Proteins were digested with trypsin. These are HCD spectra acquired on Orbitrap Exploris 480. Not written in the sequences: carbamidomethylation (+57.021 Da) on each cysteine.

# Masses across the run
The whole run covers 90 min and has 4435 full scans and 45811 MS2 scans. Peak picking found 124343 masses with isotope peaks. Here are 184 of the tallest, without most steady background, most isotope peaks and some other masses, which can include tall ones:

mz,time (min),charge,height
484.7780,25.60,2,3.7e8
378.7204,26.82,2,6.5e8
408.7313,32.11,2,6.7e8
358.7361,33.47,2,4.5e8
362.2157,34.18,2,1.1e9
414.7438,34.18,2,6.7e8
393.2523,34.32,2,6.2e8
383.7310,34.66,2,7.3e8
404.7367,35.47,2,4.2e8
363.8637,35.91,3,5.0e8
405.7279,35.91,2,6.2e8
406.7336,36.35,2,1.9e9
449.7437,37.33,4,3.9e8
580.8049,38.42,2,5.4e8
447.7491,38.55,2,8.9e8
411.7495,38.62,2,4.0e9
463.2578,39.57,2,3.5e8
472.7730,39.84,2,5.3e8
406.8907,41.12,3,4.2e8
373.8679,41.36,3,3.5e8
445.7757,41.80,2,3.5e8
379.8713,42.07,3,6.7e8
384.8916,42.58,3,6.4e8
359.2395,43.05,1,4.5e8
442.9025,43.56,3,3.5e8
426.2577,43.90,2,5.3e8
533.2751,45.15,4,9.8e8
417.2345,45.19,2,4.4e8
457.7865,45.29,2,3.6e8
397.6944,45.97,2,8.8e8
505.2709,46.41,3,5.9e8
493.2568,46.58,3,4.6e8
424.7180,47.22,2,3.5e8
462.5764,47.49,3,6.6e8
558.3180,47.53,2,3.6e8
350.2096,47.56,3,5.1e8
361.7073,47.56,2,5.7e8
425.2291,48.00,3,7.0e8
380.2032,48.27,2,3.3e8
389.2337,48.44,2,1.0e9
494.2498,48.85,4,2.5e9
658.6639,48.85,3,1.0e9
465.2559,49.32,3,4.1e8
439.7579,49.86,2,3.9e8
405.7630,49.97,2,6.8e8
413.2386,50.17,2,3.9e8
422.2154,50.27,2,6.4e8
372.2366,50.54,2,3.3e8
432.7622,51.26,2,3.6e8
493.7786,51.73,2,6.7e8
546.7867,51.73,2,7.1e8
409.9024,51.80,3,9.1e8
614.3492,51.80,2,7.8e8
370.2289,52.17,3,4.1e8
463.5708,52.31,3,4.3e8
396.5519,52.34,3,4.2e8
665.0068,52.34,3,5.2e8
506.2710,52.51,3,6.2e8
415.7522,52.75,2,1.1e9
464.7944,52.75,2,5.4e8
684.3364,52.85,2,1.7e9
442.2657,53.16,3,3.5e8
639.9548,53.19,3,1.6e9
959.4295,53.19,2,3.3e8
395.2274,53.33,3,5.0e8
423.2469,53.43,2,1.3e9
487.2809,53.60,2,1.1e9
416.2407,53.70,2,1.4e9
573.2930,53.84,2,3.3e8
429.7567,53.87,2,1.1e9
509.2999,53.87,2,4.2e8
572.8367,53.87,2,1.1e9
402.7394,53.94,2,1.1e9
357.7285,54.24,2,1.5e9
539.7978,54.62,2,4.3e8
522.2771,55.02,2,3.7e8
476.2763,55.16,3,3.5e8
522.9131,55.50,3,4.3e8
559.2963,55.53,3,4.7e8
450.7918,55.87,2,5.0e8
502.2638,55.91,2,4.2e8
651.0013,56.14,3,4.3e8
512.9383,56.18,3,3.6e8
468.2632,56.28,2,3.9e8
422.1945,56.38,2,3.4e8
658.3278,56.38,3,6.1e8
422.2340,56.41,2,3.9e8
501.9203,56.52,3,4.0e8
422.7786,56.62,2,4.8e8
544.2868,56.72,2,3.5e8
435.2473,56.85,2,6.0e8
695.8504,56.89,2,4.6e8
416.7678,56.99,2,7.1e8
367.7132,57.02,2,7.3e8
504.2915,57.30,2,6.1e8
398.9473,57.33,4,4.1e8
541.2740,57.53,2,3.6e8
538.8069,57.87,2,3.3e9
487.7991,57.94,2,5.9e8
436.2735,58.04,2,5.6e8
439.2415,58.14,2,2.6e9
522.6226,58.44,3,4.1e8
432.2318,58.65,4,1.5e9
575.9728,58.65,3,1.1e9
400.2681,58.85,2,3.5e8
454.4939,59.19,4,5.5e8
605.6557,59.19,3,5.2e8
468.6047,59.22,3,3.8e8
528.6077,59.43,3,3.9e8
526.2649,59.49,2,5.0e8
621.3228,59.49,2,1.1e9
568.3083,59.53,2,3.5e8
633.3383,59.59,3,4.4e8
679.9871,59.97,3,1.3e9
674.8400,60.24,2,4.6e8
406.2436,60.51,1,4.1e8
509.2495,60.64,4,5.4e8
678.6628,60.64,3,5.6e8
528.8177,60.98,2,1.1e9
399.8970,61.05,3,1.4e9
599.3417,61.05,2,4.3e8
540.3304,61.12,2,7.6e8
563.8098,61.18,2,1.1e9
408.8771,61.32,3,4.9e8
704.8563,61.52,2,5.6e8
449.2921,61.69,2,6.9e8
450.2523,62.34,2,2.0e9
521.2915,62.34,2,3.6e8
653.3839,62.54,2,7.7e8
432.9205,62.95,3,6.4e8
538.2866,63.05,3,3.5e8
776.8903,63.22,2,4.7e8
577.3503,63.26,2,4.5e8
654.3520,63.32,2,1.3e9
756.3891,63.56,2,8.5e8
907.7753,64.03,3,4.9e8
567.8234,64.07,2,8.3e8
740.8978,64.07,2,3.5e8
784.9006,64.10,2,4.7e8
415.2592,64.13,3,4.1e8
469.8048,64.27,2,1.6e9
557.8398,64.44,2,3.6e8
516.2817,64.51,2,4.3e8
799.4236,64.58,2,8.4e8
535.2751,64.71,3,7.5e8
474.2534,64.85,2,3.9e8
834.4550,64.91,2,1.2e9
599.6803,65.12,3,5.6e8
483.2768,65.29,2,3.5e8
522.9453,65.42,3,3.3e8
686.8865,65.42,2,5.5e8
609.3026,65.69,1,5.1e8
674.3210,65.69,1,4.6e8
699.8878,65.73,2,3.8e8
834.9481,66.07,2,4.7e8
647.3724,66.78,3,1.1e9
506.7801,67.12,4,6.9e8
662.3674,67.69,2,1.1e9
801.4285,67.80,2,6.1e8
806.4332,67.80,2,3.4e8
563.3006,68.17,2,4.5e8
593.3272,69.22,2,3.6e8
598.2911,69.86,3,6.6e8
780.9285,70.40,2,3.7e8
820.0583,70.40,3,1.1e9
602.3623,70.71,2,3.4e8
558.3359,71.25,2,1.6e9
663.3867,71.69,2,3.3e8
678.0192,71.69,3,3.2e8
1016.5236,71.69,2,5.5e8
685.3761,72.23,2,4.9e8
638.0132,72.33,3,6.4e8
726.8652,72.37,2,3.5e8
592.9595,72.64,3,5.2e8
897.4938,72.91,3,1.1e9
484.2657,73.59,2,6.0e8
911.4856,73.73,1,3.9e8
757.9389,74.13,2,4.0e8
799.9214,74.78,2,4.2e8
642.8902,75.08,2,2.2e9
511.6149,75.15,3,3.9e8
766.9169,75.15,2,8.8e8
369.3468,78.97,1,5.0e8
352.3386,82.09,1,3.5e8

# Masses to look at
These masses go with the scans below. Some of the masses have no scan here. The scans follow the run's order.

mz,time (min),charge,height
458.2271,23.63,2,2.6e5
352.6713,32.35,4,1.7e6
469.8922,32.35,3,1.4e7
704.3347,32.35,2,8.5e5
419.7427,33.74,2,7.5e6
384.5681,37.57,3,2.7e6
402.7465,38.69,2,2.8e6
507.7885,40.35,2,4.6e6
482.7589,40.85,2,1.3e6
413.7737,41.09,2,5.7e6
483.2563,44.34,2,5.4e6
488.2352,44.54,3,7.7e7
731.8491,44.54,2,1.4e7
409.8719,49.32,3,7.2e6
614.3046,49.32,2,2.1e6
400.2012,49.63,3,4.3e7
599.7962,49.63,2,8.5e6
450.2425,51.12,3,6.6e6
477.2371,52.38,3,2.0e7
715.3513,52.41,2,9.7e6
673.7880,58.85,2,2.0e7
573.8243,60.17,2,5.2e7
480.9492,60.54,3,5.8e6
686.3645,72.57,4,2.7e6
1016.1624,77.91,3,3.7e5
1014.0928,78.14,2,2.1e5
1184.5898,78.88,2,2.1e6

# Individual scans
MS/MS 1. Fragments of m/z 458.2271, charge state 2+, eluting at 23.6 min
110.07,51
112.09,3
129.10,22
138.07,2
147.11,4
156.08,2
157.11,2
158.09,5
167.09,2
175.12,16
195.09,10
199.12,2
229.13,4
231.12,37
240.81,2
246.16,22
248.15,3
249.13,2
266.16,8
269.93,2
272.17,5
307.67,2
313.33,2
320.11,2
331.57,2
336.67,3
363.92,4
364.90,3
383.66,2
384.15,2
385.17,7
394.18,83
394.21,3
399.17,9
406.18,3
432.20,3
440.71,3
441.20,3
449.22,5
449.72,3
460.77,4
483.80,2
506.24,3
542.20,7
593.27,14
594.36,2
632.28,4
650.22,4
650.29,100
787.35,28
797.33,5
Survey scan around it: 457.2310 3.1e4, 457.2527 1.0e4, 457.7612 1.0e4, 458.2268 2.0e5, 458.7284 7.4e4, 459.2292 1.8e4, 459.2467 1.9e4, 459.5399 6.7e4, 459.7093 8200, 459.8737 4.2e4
Peak assignments: 175.12: y1+; 246.16: y2+; 506.24: y4+; 593.27: y5+; 650.29: y6+; 787.35: y7+; 394.18: y7++; 266.16: b2+; 157.11: y1-H2O+; 158.09: y1-NH3+; 229.13: y2-NH3+; 632.28: y6-H2O+; 385.17: y7-H2O++; 248.15: b2-H2O+; 249.13: b2-NH3+; 449.22: prec-H2O++; 449.72: prec-NH3++; 167.09: int HG-CO; 195.09: int HG; 110.07: H immonium; 112.09: R-NH3 immonium
Ranked matches:
1. KHGSMEAR - 0.99

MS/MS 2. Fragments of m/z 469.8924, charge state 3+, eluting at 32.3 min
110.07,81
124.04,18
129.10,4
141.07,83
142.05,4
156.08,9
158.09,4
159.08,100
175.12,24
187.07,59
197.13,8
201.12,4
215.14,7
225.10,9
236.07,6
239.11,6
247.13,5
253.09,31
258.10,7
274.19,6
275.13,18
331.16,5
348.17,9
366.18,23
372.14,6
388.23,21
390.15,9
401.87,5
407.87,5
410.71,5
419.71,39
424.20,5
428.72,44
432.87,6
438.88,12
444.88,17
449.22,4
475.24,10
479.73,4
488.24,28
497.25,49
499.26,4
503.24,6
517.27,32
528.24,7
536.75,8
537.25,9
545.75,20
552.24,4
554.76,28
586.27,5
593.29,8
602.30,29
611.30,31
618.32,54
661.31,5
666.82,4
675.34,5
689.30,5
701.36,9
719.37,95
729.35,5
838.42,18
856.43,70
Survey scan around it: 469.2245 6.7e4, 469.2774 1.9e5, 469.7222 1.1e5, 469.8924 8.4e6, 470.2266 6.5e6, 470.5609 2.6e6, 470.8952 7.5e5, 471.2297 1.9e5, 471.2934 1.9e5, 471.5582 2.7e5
Peak assignments: 175.12: y1+; 274.19: y2+; 388.23: y3+; 517.27: y4+; 618.32: y5+; 719.37: y6+; 856.43: y7+; 428.72: y7++; 497.25: y8++; 554.76: y9++; 611.30: y10++; 407.87: y10+++; 187.07: b2+; 552.24: b5+; 689.30: b6+; 158.09: y1-NH3+; 499.26: y4-H2O+; 701.36: y6-H2O+; 838.42: y7-H2O+; 419.71: y7-H2O++; 488.24: y8-H2O++; 545.75: y9-H2O++; 602.30: y10-H2O++; 666.82: y11-H2O++; 159.08: a2+; 661.31: a6+; 225.10: int DH-CO; 239.11: int HT; 247.13: int HH-CO; 253.09: int DH; 275.13: int HH; 366.18: int LDH; 390.15: int DHH; 503.24: int LDHH; 110.07: H immonium
Ranked matches:
1. GELDHHTTENVR - 0.99

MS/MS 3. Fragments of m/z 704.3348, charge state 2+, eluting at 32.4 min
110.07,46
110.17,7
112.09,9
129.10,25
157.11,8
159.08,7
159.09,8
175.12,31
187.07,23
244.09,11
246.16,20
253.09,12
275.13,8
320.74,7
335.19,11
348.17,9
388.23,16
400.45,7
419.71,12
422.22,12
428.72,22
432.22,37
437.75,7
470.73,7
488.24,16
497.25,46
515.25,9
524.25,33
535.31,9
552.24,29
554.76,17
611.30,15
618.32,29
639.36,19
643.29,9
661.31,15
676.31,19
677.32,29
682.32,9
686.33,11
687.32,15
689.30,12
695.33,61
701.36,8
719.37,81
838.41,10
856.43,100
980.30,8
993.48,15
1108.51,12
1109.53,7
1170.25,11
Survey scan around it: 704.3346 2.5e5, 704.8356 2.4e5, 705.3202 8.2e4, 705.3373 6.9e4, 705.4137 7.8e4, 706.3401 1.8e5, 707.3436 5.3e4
The same neutral mass as scan 2, in a different charge state and at about the same time. Recurring here: that scan's y3+, y5+, y6+, y7+, y7++, y8++, y9++ and y10++.
Peak assignments: 175.12: y1+; 388.23: y3+; 618.32: y5+; 719.37: y6+; 856.43: y7+; 428.72: y7++; 993.48: y8+; 497.25: y8++; 1108.51: y9+; 554.76: y9++; 611.30: y10++; 187.07: b2+; 552.24: b5+; 689.30: b6+; 157.11: y1-H2O+; 701.36: y6-H2O+; 838.41: y7-H2O+; 419.71: y7-H2O++; 488.24: y8-H2O++; 159.08: a2+; 524.25: a5+; 661.31: a6+; 695.33: prec-H2O++; 244.09: int EN; 253.09: int DH; 275.13: int HH; 110.07: H immonium; 112.09: R-NH3 immonium
Ranked matches:
1. GELDHHTTENVR - 0.99

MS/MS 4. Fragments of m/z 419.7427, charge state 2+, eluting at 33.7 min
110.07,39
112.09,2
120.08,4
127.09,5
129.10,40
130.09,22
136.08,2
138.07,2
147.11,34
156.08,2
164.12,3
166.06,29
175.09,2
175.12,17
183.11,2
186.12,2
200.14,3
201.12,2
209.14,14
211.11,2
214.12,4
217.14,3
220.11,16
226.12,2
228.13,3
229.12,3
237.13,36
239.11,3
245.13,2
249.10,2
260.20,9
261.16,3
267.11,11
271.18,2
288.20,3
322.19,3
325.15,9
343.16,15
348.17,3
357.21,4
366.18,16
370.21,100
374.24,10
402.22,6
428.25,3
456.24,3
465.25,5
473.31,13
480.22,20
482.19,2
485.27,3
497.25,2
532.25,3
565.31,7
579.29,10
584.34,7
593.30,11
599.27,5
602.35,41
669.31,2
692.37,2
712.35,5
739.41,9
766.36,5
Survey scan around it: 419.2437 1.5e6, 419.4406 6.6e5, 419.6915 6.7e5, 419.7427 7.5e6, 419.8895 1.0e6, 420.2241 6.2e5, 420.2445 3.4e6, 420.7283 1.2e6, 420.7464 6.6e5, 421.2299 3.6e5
Peak assignments: 147.11: y1+; 260.20: y2+; 374.24: y3+; 473.31: y4+; 602.35: y5+; 739.41: y6+; 370.21: y6++; 237.13: b2+; 366.18: b3+; 465.25: b4+; 579.29: b5+; 692.37: b6+; 129.10: y1-H2O+; 130.09: y1-NH3+; 357.21: y3-NH3+; 584.34: y5-H2O+; 348.17: b3-H2O+; 209.14: a2+; 186.12: int VN-CO; 200.14: int NI-CO; 201.12: int EV-CO; 211.11: int EV-H2O; 214.12: int VN; 228.13: int NI; 229.12: int EV; 239.11: int HE-CO; 249.10: int HE-H2O; 267.11: int HE; 325.15: int EVN-H2O; 343.16: int EVN; 456.24: int EVNI; 480.22: int HEVN; 110.07: H immonium
Ranked matches:
1. VHEVNIK - 0.99

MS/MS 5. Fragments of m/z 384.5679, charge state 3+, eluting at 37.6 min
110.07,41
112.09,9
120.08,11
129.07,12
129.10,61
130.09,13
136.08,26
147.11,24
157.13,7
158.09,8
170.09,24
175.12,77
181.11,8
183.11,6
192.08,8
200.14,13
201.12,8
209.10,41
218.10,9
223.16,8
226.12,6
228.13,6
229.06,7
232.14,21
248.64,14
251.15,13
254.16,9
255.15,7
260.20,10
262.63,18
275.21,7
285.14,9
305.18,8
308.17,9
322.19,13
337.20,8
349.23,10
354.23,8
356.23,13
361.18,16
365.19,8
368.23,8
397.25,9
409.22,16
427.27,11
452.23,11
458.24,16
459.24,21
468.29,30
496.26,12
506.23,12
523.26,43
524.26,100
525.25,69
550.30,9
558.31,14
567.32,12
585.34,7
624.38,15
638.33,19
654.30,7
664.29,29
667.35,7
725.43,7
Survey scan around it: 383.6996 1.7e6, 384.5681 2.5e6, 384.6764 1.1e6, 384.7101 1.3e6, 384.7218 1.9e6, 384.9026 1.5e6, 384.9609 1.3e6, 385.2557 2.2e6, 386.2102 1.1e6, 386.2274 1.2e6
Peak assignments: 147.11: y1+; 260.20: y2+; 397.25: y3+; 468.29: y4+; 624.38: y6+; 725.43: y7+; 356.23: b3+; 427.27: b4+; 585.34: b6+; 129.10: y1-H2O+; 130.09: y1-NH3+; 226.12: b2-NH3+; 110.07: H immonium
Ranked matches:
1. KNIATGVAHIK - 0.99

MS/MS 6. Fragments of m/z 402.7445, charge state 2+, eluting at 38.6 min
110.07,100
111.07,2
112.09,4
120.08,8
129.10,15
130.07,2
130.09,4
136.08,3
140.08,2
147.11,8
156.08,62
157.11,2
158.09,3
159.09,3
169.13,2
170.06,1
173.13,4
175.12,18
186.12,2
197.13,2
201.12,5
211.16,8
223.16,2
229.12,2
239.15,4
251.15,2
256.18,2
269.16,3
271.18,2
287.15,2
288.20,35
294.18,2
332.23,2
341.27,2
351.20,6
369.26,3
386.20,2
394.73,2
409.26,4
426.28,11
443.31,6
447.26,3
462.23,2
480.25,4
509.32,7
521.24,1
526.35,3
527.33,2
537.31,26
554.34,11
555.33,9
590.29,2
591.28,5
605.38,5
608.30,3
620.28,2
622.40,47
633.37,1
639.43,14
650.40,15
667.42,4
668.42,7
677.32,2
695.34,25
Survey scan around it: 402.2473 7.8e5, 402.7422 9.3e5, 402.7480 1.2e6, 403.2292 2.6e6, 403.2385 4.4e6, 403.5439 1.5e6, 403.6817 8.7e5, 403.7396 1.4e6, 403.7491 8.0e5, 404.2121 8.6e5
Peak assignments: none made
Ranked matches: none found

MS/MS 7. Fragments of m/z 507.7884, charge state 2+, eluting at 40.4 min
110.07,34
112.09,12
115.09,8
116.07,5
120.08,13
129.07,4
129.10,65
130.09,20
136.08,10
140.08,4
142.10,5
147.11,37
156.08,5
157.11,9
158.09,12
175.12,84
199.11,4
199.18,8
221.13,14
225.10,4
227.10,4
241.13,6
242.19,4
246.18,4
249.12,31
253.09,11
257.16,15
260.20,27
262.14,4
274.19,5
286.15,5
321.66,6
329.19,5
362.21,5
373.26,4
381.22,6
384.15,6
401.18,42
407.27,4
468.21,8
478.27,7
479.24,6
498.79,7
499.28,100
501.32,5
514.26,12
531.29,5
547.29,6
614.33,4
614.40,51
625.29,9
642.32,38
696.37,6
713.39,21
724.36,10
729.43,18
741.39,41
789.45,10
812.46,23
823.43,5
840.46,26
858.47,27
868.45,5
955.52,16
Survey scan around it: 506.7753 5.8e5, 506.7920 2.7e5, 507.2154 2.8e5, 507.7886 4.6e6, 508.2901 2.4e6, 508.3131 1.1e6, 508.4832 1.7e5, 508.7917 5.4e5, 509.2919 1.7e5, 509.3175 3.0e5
Peak assignments: 175.12: y1+; 274.19: y2+; 373.26: y3+; 501.32: y4+; 614.40: y5+; 729.43: y6+; 858.47: y7+; 286.15: b2+; 401.18: b3+; 514.26: b4+; 642.32: b5+; 321.66: b5++; 741.39: b6+; 840.46: b7+; 157.11: y1-H2O+; 158.09: y1-NH3+; 257.16: y2-NH3+; 384.15: b3-NH3+; 249.12: b4-NH3++; 625.29: b5-NH3+; 724.36: b6-NH3+; 823.43: b7-NH3+; 614.33: a5+; 713.39: a6+; 812.46: a7+; 498.79: prec-H2O++; 499.28: prec-NH3++; 112.09: R-NH3 immonium
Ranked matches:
1. REDLQVVR - 0.99

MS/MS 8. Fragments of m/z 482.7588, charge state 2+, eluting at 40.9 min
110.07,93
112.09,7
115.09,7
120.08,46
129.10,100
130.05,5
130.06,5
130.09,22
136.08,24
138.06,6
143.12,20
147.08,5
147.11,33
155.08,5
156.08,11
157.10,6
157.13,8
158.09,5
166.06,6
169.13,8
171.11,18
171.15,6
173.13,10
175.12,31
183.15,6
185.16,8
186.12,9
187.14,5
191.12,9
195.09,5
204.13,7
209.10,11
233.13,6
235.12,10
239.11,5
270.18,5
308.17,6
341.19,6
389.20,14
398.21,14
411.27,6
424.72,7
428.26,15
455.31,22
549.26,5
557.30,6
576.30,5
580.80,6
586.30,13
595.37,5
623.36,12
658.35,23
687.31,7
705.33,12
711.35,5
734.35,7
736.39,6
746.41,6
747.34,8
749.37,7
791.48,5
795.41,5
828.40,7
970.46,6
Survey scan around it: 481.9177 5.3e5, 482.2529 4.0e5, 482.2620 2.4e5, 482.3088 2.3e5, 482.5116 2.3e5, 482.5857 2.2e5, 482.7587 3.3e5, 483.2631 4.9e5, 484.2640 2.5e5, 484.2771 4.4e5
Peak assignments: 147.11: y1+; 746.41: y6+; 705.33: b6+; 129.10: y1-H2O+; 130.09: y1-NH3+; 687.31: b6-H2O+; 191.12: a2+; 120.08: F immonium
Ranked matches:
1. FATQEQIK - 0.45

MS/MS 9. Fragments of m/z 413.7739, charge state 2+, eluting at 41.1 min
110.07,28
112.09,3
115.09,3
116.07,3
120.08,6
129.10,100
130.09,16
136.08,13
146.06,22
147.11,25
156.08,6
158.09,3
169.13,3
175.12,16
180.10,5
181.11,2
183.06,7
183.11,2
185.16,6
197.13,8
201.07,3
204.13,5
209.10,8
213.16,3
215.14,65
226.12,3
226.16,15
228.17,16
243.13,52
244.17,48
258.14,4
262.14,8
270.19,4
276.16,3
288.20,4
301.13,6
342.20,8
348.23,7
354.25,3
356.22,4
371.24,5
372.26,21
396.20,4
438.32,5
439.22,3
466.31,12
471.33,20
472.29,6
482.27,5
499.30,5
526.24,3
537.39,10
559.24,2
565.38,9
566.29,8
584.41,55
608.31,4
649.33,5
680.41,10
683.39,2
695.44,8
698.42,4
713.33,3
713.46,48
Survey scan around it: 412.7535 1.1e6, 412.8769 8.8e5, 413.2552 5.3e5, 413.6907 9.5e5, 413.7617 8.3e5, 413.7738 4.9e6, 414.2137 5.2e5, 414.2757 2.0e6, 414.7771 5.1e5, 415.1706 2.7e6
Peak assignments: 147.11: y1+; 244.17: y2+; 372.26: y3+; 471.33: y4+; 584.41: y5+; 713.46: y6+; 243.13: b2+; 356.22: b3+; 129.10: y1-H2O+; 130.09: y1-NH3+; 226.16: y2-H2O+; 354.25: y3-H2O+; 695.44: y6-H2O+; 348.23: y6-H2O++; 215.14: a2+; 185.16: int IV-CO; 213.16: int IV; 228.17: int VK; 342.20: int EIV
Ranked matches:
1. IEIVKPK - 0.99

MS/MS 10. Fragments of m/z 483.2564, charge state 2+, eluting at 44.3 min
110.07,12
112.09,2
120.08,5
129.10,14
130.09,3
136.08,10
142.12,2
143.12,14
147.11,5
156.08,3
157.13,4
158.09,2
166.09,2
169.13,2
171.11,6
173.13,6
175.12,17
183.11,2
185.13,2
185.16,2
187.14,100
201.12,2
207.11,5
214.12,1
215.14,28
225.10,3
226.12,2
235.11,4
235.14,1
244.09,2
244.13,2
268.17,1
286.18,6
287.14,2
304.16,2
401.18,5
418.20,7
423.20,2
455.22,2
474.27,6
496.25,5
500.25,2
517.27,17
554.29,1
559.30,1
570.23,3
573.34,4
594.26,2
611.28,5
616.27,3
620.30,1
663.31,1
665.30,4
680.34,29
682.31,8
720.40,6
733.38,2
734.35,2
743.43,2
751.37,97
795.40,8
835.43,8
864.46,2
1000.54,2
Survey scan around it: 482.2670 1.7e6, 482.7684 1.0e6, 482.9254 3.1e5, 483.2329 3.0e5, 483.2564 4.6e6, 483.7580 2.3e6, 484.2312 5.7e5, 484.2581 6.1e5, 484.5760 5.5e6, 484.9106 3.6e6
Peak assignments: 175.12: y1+; 304.16: y2+; 418.20: y3+; 517.27: y4+; 680.34: y5+; 751.37: y6+; 864.46: y7+; 215.14: b2+; 286.18: b3+; 158.09: y1-NH3+; 287.14: y2-NH3+; 401.18: y3-NH3+; 500.25: y4-NH3+; 663.31: y5-NH3+; 734.35: y6-NH3+; 268.17: b3-H2O+; 187.14: a2+; 157.13: int LA-CO; 185.13: int LA; 207.11: int AY-CO; 214.12: int VN; 235.11: int AY; 244.09: int NE; 112.09: R-NH3 immonium; 136.08: Y immonium
Ranked matches:
1. TLAYVNER - 0.99
Another precursor seems to contribute: KDFVGIER/2 at m/z 482.27, with 244.13: b2+; 474.27: y4+; 573.34: y5+; 720.40: y6+; 835.43: y7+

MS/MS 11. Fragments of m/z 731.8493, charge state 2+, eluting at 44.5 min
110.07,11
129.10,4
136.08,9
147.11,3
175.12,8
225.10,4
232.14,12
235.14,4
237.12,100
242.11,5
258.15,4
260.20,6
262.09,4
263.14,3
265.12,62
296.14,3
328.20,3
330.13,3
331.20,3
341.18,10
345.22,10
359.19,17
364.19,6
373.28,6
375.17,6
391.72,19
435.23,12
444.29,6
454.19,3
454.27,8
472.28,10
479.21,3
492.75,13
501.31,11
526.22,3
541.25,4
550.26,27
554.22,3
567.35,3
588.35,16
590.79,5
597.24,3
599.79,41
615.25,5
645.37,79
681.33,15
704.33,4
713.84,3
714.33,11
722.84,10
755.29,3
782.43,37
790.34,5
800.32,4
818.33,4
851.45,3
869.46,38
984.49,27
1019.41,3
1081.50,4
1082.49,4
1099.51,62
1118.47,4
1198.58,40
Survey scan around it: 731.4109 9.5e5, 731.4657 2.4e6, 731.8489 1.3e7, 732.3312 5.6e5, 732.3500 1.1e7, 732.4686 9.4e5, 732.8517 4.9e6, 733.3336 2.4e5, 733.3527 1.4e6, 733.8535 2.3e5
Peak assignments: 175.12: y1+; 232.14: y2+; 345.22: y3+; 501.31: y5+; 588.35: y6+; 645.37: y7+; 782.43: y8+; 391.72: y8++; 869.46: y9+; 435.23: y9++; 984.49: y10+; 492.75: y10++; 1099.51: y11+; 550.26: y11++; 1198.58: y12+; 599.79: y12++; 681.33: y13++; 265.12: b2+; 364.19: b3+; 479.21: b4+; 818.33: b7+; 1019.41: b10+; 1118.47: b11+; 328.20: y3-NH3+; 851.45: y9-H2O+; 1081.50: y11-H2O+; 1082.49: y11-NH3+; 541.25: y11-H2O++; 590.79: y12-H2O++; 800.32: b7-H2O+; 237.12: a2+; 790.34: a7+; 722.84: prec-H2O++; 225.10: int SH; 235.14: int YV-CO; 263.14: int YV; 330.13: int VDD; 110.07: H immonium; 136.08: Y immonium
Ranked matches:
1. TYVDDSHGSGVLGR - 0.99

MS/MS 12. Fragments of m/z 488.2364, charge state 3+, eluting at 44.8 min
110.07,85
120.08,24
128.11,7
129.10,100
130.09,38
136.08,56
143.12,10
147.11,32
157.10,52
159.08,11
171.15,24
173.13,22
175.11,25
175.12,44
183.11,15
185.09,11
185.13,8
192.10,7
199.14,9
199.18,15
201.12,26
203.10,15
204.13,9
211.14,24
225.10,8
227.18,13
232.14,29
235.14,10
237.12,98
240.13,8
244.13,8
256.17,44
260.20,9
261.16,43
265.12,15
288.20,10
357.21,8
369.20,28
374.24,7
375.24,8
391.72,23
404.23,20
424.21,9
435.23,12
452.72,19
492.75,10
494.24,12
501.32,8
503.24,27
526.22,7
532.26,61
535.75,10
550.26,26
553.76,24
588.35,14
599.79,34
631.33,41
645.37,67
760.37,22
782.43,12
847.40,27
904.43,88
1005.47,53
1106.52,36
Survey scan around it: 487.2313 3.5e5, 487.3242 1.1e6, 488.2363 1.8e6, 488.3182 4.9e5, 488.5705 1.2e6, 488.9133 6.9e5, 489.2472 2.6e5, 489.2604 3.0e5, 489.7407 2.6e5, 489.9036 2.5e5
Same neutral mass as scan 11, at another charge and at about the same time. Shared peaks include scan 11's y6+, y7+, y8+, y8++, y9++, y10++, y11++ and y12++.
Peak assignments: 175.12: y1+; 232.14: y2+; 501.32: y5+; 588.35: y6+; 645.37: y7+; 782.43: y8+; 391.72: y8++; 435.23: y9++; 492.75: y10++; 550.26: y11++; 599.79: y12++; 265.12: b2+; 237.12: a2+; 244.13: int SGV; 357.21: int SGVL; 110.07: H immonium; 136.08: Y immonium
Ranked matches:
1. TYVDDSHGSGVLGR - 0.99

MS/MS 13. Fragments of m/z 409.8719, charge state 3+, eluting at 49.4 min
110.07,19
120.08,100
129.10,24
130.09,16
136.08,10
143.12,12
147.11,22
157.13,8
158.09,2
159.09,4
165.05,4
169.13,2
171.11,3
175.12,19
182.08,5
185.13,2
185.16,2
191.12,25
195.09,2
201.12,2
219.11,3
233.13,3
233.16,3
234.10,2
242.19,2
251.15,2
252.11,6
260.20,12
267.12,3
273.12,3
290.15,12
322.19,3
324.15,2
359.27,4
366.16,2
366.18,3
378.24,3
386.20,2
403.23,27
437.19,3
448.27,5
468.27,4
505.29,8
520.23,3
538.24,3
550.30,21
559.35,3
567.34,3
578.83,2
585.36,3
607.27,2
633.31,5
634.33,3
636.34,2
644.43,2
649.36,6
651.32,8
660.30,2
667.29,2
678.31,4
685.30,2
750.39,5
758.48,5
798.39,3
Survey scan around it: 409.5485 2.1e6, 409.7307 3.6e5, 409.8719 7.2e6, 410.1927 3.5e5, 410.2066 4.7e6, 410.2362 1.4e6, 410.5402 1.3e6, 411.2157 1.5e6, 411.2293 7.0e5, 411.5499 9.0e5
Peak assignments: 175.12: y1+; 290.15: y2+; 403.23: y3+; 550.30: y4+; 607.27: b5+; 678.31: b6+; 158.09: y1-NH3+; 273.12: y2-NH3+; 386.20: y3-NH3+; 252.11: b4-NH3++; 660.30: b6-H2O+; 191.12: int AF-CO; 219.11: int AF; 120.08: F immonium
Ranked matches:
1. FKEDSAFLDR - 0.99

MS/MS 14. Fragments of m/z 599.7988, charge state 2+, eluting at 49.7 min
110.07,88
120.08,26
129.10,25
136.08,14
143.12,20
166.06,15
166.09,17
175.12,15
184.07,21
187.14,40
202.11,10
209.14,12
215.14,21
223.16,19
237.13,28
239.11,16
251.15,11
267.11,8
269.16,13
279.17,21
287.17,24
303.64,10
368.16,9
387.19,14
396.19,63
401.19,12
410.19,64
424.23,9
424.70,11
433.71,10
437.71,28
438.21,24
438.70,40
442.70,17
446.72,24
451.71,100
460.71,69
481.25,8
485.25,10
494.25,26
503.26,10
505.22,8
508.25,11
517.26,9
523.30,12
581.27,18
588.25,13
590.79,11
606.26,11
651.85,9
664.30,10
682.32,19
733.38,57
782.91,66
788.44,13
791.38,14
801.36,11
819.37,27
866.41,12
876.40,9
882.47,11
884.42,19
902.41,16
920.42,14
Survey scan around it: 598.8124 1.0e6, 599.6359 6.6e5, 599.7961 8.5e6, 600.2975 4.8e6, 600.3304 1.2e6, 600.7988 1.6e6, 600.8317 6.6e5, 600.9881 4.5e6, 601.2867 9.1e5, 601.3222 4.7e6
Peak assignments: 166.09: y1+; 279.17: y2+; 884.42: y7+; 581.27: b6+; 682.32: b7+; 819.37: b8+; 410.19: b8++; 920.42: b9+; 460.71: b9++; 517.26: b10++; 866.41: y7-H2O+; 433.71: y7-H2O++; 184.07: b3-H2O+; 664.30: b7-H2O+; 801.36: b8-H2O+; 401.19: b8-H2O++; 902.41: b9-H2O+; 451.71: b9-H2O++; 508.25: b10-H2O++; 791.38: a8+; 590.79: prec-H2O++; 187.14: int TL-CO; 215.14: int TL; 223.16: int IH-CO; 239.11: int TH; 251.15: int IH; 267.11: int HE; 368.16: int HET; 505.22: int HETH; 110.07: H immonium; 120.08: F immonium
Ranked matches:
1. GSGIHETHTLF - 0.99

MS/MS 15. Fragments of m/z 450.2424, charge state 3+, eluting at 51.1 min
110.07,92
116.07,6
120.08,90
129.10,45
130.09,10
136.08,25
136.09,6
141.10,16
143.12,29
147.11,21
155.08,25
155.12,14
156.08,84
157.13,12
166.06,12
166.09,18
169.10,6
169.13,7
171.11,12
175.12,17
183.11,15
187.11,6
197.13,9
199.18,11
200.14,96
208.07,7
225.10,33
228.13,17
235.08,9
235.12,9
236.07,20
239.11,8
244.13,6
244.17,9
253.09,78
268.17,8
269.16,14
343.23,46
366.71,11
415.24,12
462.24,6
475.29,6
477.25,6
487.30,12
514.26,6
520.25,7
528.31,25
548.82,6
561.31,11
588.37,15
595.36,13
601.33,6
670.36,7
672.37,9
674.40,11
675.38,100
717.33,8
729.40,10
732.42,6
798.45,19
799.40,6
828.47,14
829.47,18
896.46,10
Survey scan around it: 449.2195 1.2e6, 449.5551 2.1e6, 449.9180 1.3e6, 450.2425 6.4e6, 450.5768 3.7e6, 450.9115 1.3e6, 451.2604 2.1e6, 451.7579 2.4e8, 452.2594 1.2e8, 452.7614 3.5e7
Peak assignments: 156.08: y1+; 269.16: y2+; 595.36: y6+; 732.42: y7+; 366.71: y7++; 829.47: y8+; 415.24: y8++; 548.82: y11++; 253.09: b2+; 520.25: b5+; 235.08: b2-H2O+; 225.10: a2+; 228.13: int GGL; 268.17: int PGL; 561.31: int PHGGLV; 110.07: H immonium
Ranked matches:
1. DHPGLPHGGLVIH - 0.99

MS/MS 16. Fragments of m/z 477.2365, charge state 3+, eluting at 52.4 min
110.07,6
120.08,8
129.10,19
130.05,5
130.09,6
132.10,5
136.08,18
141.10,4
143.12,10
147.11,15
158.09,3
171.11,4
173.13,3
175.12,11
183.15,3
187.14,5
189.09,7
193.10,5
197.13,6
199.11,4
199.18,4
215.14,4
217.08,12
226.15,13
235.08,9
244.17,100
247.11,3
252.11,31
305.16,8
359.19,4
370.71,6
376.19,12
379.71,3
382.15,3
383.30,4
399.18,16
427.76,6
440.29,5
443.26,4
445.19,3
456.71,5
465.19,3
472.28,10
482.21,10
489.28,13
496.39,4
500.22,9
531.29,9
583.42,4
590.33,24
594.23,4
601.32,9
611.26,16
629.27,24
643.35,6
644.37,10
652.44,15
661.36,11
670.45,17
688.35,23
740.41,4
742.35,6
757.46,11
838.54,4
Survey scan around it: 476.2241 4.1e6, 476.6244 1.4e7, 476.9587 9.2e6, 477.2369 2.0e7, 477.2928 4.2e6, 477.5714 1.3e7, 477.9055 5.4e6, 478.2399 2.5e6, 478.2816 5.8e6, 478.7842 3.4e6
Peak assignments: 147.11: y1+; 244.17: y2+; 359.19: y3+; 472.28: y4+; 601.32: y5+; 688.35: y6+; 252.11: b2+; 399.18: b3+; 500.22: b4+; 629.27: b5+; 742.35: b6+; 129.10: y1-H2O+; 130.09: y1-NH3+; 226.15: y2-H2O+; 235.08: b2-NH3+; 382.15: b3-NH3+; 482.21: b4-H2O+; 611.26: b5-H2O+; 189.09: int SE-CO; 217.08: int SE; 445.19: int SEID; 110.07: H immonium; 120.08: F immonium
Ranked matches:
1. NHFTELSEIDPK - 0.99

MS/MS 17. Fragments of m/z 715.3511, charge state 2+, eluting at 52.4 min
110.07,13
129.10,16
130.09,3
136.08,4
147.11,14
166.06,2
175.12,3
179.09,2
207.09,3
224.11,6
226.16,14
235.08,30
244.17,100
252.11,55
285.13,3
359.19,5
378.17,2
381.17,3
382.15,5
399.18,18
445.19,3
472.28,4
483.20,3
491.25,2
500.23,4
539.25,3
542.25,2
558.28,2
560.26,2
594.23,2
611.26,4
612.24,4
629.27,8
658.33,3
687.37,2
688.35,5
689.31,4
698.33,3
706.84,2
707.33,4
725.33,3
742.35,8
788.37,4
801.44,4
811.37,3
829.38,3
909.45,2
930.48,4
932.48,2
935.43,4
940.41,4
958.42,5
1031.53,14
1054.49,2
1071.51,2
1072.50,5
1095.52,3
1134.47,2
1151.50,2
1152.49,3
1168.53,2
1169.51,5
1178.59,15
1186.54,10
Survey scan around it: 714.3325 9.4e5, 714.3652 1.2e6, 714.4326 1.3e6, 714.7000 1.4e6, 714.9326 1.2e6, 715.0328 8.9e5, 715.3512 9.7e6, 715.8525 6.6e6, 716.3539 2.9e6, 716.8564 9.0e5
The same neutral mass as scan 16, in a different charge state and at about the same time. Shared peaks include that scan's b4+, b5+, b6+, y1+, y2+, y3+, y4+ and y6+.
Peak assignments: 147.11: y1+; 244.17: y2+; 359.19: y3+; 472.28: y4+; 688.35: y6+; 801.44: y7+; 930.48: y8+; 1031.53: y9+; 1178.59: y10+; 658.33: y11++; 252.11: b2+; 399.18: b3+; 500.23: b4+; 629.27: b5+; 742.35: b6+; 829.38: b7+; 958.42: b8+; 1071.51: b9+; 1186.54: b10+; 129.10: y1-H2O+; 130.09: y1-NH3+; 226.16: y2-H2O+; 235.08: b2-NH3+; 381.17: b3-H2O+; 382.15: b3-NH3+; 483.20: b4-NH3+; 611.26: b5-H2O+; 612.24: b5-NH3+; 725.33: b6-NH3+; 811.37: b7-H2O+; 940.41: b8-H2O+; 1054.49: b9-NH3+; 1168.53: b10-H2O+; 1169.51: b10-NH3+; 224.11: a2+; 706.84: prec-NH3++; 285.13: int HF; 378.17: int FTE; 445.19: int SEID; 491.25: int FTEL; 110.07: H immonium
Ranked matches:
1. NHFTELSEIDPK - 0.99

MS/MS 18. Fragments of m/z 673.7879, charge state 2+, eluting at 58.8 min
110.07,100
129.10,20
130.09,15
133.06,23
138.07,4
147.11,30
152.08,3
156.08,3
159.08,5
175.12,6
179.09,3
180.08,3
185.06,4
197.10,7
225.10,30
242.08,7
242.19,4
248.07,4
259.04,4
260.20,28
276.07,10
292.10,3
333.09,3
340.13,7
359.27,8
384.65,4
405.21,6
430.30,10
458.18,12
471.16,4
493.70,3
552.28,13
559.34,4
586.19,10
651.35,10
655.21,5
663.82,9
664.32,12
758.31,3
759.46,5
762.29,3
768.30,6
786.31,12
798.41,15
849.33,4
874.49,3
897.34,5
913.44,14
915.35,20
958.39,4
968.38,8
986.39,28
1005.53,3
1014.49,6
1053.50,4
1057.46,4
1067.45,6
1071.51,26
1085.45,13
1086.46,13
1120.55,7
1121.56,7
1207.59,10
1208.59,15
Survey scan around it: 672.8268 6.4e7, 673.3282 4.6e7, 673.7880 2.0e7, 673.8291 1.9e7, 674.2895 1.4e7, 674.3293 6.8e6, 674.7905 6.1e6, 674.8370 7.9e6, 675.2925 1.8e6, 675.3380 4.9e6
Peak assignments: 175.12: y1+; 405.21: y3+; 552.28: y4+; 651.35: y5+; 798.41: y6+; 913.44: y7+; 1014.49: y8+; 1071.51: y9+; 276.07: b2+; 333.09: b3+; 1053.50: y9-H2O+; 248.07: a2+
Ranked matches:
1. DCGTDFVFTER - 0.99
Another precursor seems to contribute: HSDMDSLEAVLK/2 at m/z 672.83, with 147.11: y1+; 225.10: b2+; 260.20: y2+; 340.13: b3+; 359.27: y3+; 430.30: y4+; 471.16: b4+; 559.34: y5+; 586.19: b5+; 759.46: y7+; 786.31: b7+; 874.49: y8+; 915.35: b8+; 986.39: b9+; 1005.53: y9+; 1085.45: b10+; 1120.55: y10+; 1207.59: y11+

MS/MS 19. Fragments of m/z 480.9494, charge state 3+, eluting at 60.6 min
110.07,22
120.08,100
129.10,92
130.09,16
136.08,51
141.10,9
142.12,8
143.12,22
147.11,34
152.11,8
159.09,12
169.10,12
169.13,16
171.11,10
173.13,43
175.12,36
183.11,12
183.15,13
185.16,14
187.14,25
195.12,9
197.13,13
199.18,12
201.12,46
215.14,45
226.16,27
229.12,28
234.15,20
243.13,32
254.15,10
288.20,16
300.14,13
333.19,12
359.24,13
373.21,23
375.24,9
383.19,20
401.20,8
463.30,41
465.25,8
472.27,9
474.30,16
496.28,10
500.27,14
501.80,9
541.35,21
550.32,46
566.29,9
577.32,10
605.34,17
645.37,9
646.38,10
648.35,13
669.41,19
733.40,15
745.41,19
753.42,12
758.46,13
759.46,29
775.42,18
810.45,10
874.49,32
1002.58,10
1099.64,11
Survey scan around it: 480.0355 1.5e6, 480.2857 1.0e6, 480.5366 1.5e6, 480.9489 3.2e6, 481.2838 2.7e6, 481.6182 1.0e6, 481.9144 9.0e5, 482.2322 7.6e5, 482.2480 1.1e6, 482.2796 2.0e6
Peak assignments: 147.11: y1+; 234.15: y2+; 775.42: y7+; 874.49: y8+; 1002.58: y9+; 501.80: y9++; 1099.64: y10+; 550.32: y10++; 243.13: b2+; 129.10: y1-H2O+; 130.09: y1-NH3+; 215.14: a2+
Ranked matches:
1. IEVPKVDVDVLSK - 0.99

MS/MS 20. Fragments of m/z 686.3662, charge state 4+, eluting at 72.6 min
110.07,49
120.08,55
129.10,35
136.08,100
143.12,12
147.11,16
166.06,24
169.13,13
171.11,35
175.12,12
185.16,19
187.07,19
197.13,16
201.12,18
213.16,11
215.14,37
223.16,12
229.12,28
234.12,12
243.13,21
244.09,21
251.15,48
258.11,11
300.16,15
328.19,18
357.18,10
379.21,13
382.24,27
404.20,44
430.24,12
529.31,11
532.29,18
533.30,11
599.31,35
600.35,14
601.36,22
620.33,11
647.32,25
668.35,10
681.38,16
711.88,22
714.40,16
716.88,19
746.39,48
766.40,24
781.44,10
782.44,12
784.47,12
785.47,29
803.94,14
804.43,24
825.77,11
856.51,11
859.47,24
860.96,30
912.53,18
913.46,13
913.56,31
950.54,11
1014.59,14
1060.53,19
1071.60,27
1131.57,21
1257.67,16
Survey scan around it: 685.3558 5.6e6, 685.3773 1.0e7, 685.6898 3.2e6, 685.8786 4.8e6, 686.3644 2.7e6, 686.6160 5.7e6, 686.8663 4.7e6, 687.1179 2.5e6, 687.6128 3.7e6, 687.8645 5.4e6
Peak assignments: 147.11: y1+; 404.20: y3+; 532.29: y4+; 647.32: y5+; 746.39: y6+; 859.47: y7+; 430.24: y7++; 251.15: b2+; 379.21: b3+; 711.88: b12++; 803.94: b14++; 860.96: b15++; 129.10: y1-H2O+; 223.16: a2+; 258.11: int AGE; 300.16: int GEI; 328.19: int LVD; 110.07: H immonium; 120.08: F immonium; 136.08: Y immonium; 804.43: b14++ M+1
Ranked matches:
1. IHQEIAGEIFRQIANYLVDKPCK - 0.99

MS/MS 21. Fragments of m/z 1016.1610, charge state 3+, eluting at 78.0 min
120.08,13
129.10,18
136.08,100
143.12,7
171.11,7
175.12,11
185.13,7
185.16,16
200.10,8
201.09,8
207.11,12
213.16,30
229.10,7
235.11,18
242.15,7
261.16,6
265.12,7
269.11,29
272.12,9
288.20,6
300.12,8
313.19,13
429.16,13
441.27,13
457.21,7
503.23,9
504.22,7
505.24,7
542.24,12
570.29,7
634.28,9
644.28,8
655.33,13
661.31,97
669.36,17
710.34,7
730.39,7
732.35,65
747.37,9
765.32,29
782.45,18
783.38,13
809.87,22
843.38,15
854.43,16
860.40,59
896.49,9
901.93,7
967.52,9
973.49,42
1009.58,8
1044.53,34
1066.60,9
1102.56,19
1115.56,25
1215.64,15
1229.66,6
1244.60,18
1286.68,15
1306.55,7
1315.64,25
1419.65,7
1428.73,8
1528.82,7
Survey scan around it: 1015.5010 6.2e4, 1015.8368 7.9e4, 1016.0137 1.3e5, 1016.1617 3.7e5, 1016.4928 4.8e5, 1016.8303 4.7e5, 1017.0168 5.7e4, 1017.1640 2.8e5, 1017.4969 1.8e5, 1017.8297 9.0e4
Peak assignments: 175.12: y1+; 661.31: y6+; 732.35: y7+; 860.40: y8+; 973.49: y9+; 1044.53: y10+; 1115.56: y11+; 1244.60: y12+; 1315.64: y13+; 1428.73: y14+; 505.24: b4+; 634.28: b5+; 765.32: b6+; 1306.55: b11+; 1419.65: b12+; 809.87: b14++; 901.93: b16++; 644.28: y6-NH3+; 843.38: y8-NH3+; 235.11: a2+; 185.13: int AI; 200.10: int QA; 201.09: int AE; 229.10: int MP; 242.15: int LQ; 272.12: int AEA; 300.12: int PSD; 313.19: int LQA; 429.16: int PSDE; 503.23: int KNEM; 542.24: int PSDEL; 655.33: int PSDELL; 120.08: F immonium
Ranked matches:
1. DFKNEMPSDELLQAIAEAAIQAPSGMNR - 0.99

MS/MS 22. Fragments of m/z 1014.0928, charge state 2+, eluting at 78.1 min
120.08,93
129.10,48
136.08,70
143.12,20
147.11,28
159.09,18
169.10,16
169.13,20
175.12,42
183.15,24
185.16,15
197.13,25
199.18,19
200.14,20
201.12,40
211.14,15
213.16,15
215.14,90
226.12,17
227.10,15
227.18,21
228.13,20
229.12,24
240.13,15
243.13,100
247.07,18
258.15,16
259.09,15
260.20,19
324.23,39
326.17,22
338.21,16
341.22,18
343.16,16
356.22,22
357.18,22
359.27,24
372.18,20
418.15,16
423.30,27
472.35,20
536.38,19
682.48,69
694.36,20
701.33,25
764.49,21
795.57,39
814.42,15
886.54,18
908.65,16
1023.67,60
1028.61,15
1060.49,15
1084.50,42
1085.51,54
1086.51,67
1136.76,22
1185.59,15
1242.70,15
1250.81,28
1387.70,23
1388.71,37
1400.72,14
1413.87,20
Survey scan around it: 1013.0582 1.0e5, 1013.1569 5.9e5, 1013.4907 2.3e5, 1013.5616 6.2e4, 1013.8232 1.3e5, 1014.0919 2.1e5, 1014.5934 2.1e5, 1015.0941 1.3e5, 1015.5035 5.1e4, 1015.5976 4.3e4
Peak assignments: 147.11: y1+; 260.20: y2+; 359.27: y3+; 472.35: y4+; 682.48: y6+; 795.57: y7+; 908.65: y8+; 1023.67: y9+; 1136.76: y10+; 1250.81: y11+; 1413.87: y12+; 243.13: b2+; 356.22: b3+; 129.10: y1-H2O+; 338.21: b3-H2O+; 215.14: a2+; 324.23: int ILP; 343.16: int NID; 372.18: int IEE; 423.30: int PIIV; 536.38: int PIIVI; 136.08: Y immonium
Ranked matches:
1. EIIEEYNIDILPIIVIK - 0.99

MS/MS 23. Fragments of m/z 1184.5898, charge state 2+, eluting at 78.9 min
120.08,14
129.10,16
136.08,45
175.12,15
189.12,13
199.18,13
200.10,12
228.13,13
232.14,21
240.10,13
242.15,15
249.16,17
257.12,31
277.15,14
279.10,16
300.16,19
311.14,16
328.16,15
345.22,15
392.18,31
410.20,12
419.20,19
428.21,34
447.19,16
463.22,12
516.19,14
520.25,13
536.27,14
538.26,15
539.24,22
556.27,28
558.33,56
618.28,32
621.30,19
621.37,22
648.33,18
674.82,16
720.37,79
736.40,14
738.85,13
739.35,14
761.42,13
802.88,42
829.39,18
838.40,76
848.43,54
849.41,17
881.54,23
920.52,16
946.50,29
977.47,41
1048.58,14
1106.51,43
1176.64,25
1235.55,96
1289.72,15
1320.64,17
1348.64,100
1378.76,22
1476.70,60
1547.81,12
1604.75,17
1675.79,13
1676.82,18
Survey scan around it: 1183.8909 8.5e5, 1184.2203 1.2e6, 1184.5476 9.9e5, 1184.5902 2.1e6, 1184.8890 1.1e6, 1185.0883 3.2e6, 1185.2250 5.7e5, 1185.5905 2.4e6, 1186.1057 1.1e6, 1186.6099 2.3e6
Peak assignments: 189.12: y2+; 419.20: b3+; 520.25: b4+; 621.30: b5+; 720.37: b6+; 848.43: b7+; 977.47: b8+; 1106.51: b9+; 1235.55: b10+; 618.28: b10++; 1348.64: b11+; 674.82: b11++; 1476.70: b12+; 738.85: b12++; 1604.75: b13+; 802.88: b13++; 1675.79: b14+; 838.40: b14++; 829.39: b14-H2O++; 1320.64: a11+; 200.10: int QA; 228.13: int VQ; 242.15: int IQ; 249.16: int YI-CO; 257.12: int QQ; 277.15: int YI; 279.10: int DY; 300.16: int ALD; 328.16: int QQA; 392.18: int LDY; 428.21: int QALD; 463.22: int ALDY; 516.19: int QEEE; 120.08: F immonium; 136.08: Y immonium; 739.35: b12++ M+1
Ranked matches:
1. RFDTTVQEEEIQQALDYIIG - 0.99

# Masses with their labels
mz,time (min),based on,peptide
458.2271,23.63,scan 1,KHGSMEAR
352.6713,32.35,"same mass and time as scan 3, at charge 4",GELDHHTTENVR
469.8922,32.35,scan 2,GELDHHTTENVR
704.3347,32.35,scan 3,GELDHHTTENVR
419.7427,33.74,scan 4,VHEVNIK
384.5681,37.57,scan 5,KNIATGVAHIK
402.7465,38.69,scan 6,unlabelled
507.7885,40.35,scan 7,REDLQVVR
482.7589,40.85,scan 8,FATQEQIK (only a guess)
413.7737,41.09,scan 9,IEIVKPK
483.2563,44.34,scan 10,TLAYVNER
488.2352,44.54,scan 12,TYVDDSHGSGVLGR
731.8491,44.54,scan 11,TYVDDSHGSGVLGR
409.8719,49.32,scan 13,FKEDSAFLDR
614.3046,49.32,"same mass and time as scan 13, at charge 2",FKEDSAFLDR
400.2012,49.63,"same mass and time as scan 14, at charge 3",GSGIHETHTLF
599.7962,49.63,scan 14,GSGIHETHTLF
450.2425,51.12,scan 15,DHPGLPHGGLVIH
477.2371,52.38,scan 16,NHFTELSEIDPK
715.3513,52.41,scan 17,NHFTELSEIDPK
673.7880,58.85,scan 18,DCGTDFVFTER
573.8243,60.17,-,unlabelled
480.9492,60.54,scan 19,IEVPKVDVDVLSK
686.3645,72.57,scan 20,IHQEIAGEIFRQIANYLVDKPCK
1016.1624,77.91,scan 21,DFKNEMPSDELLQAIAEAAIQAPSGMNR
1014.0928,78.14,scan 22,EIIEEYNIDILPIIVIK
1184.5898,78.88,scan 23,RFDTTVQEEEIQQALDYIIG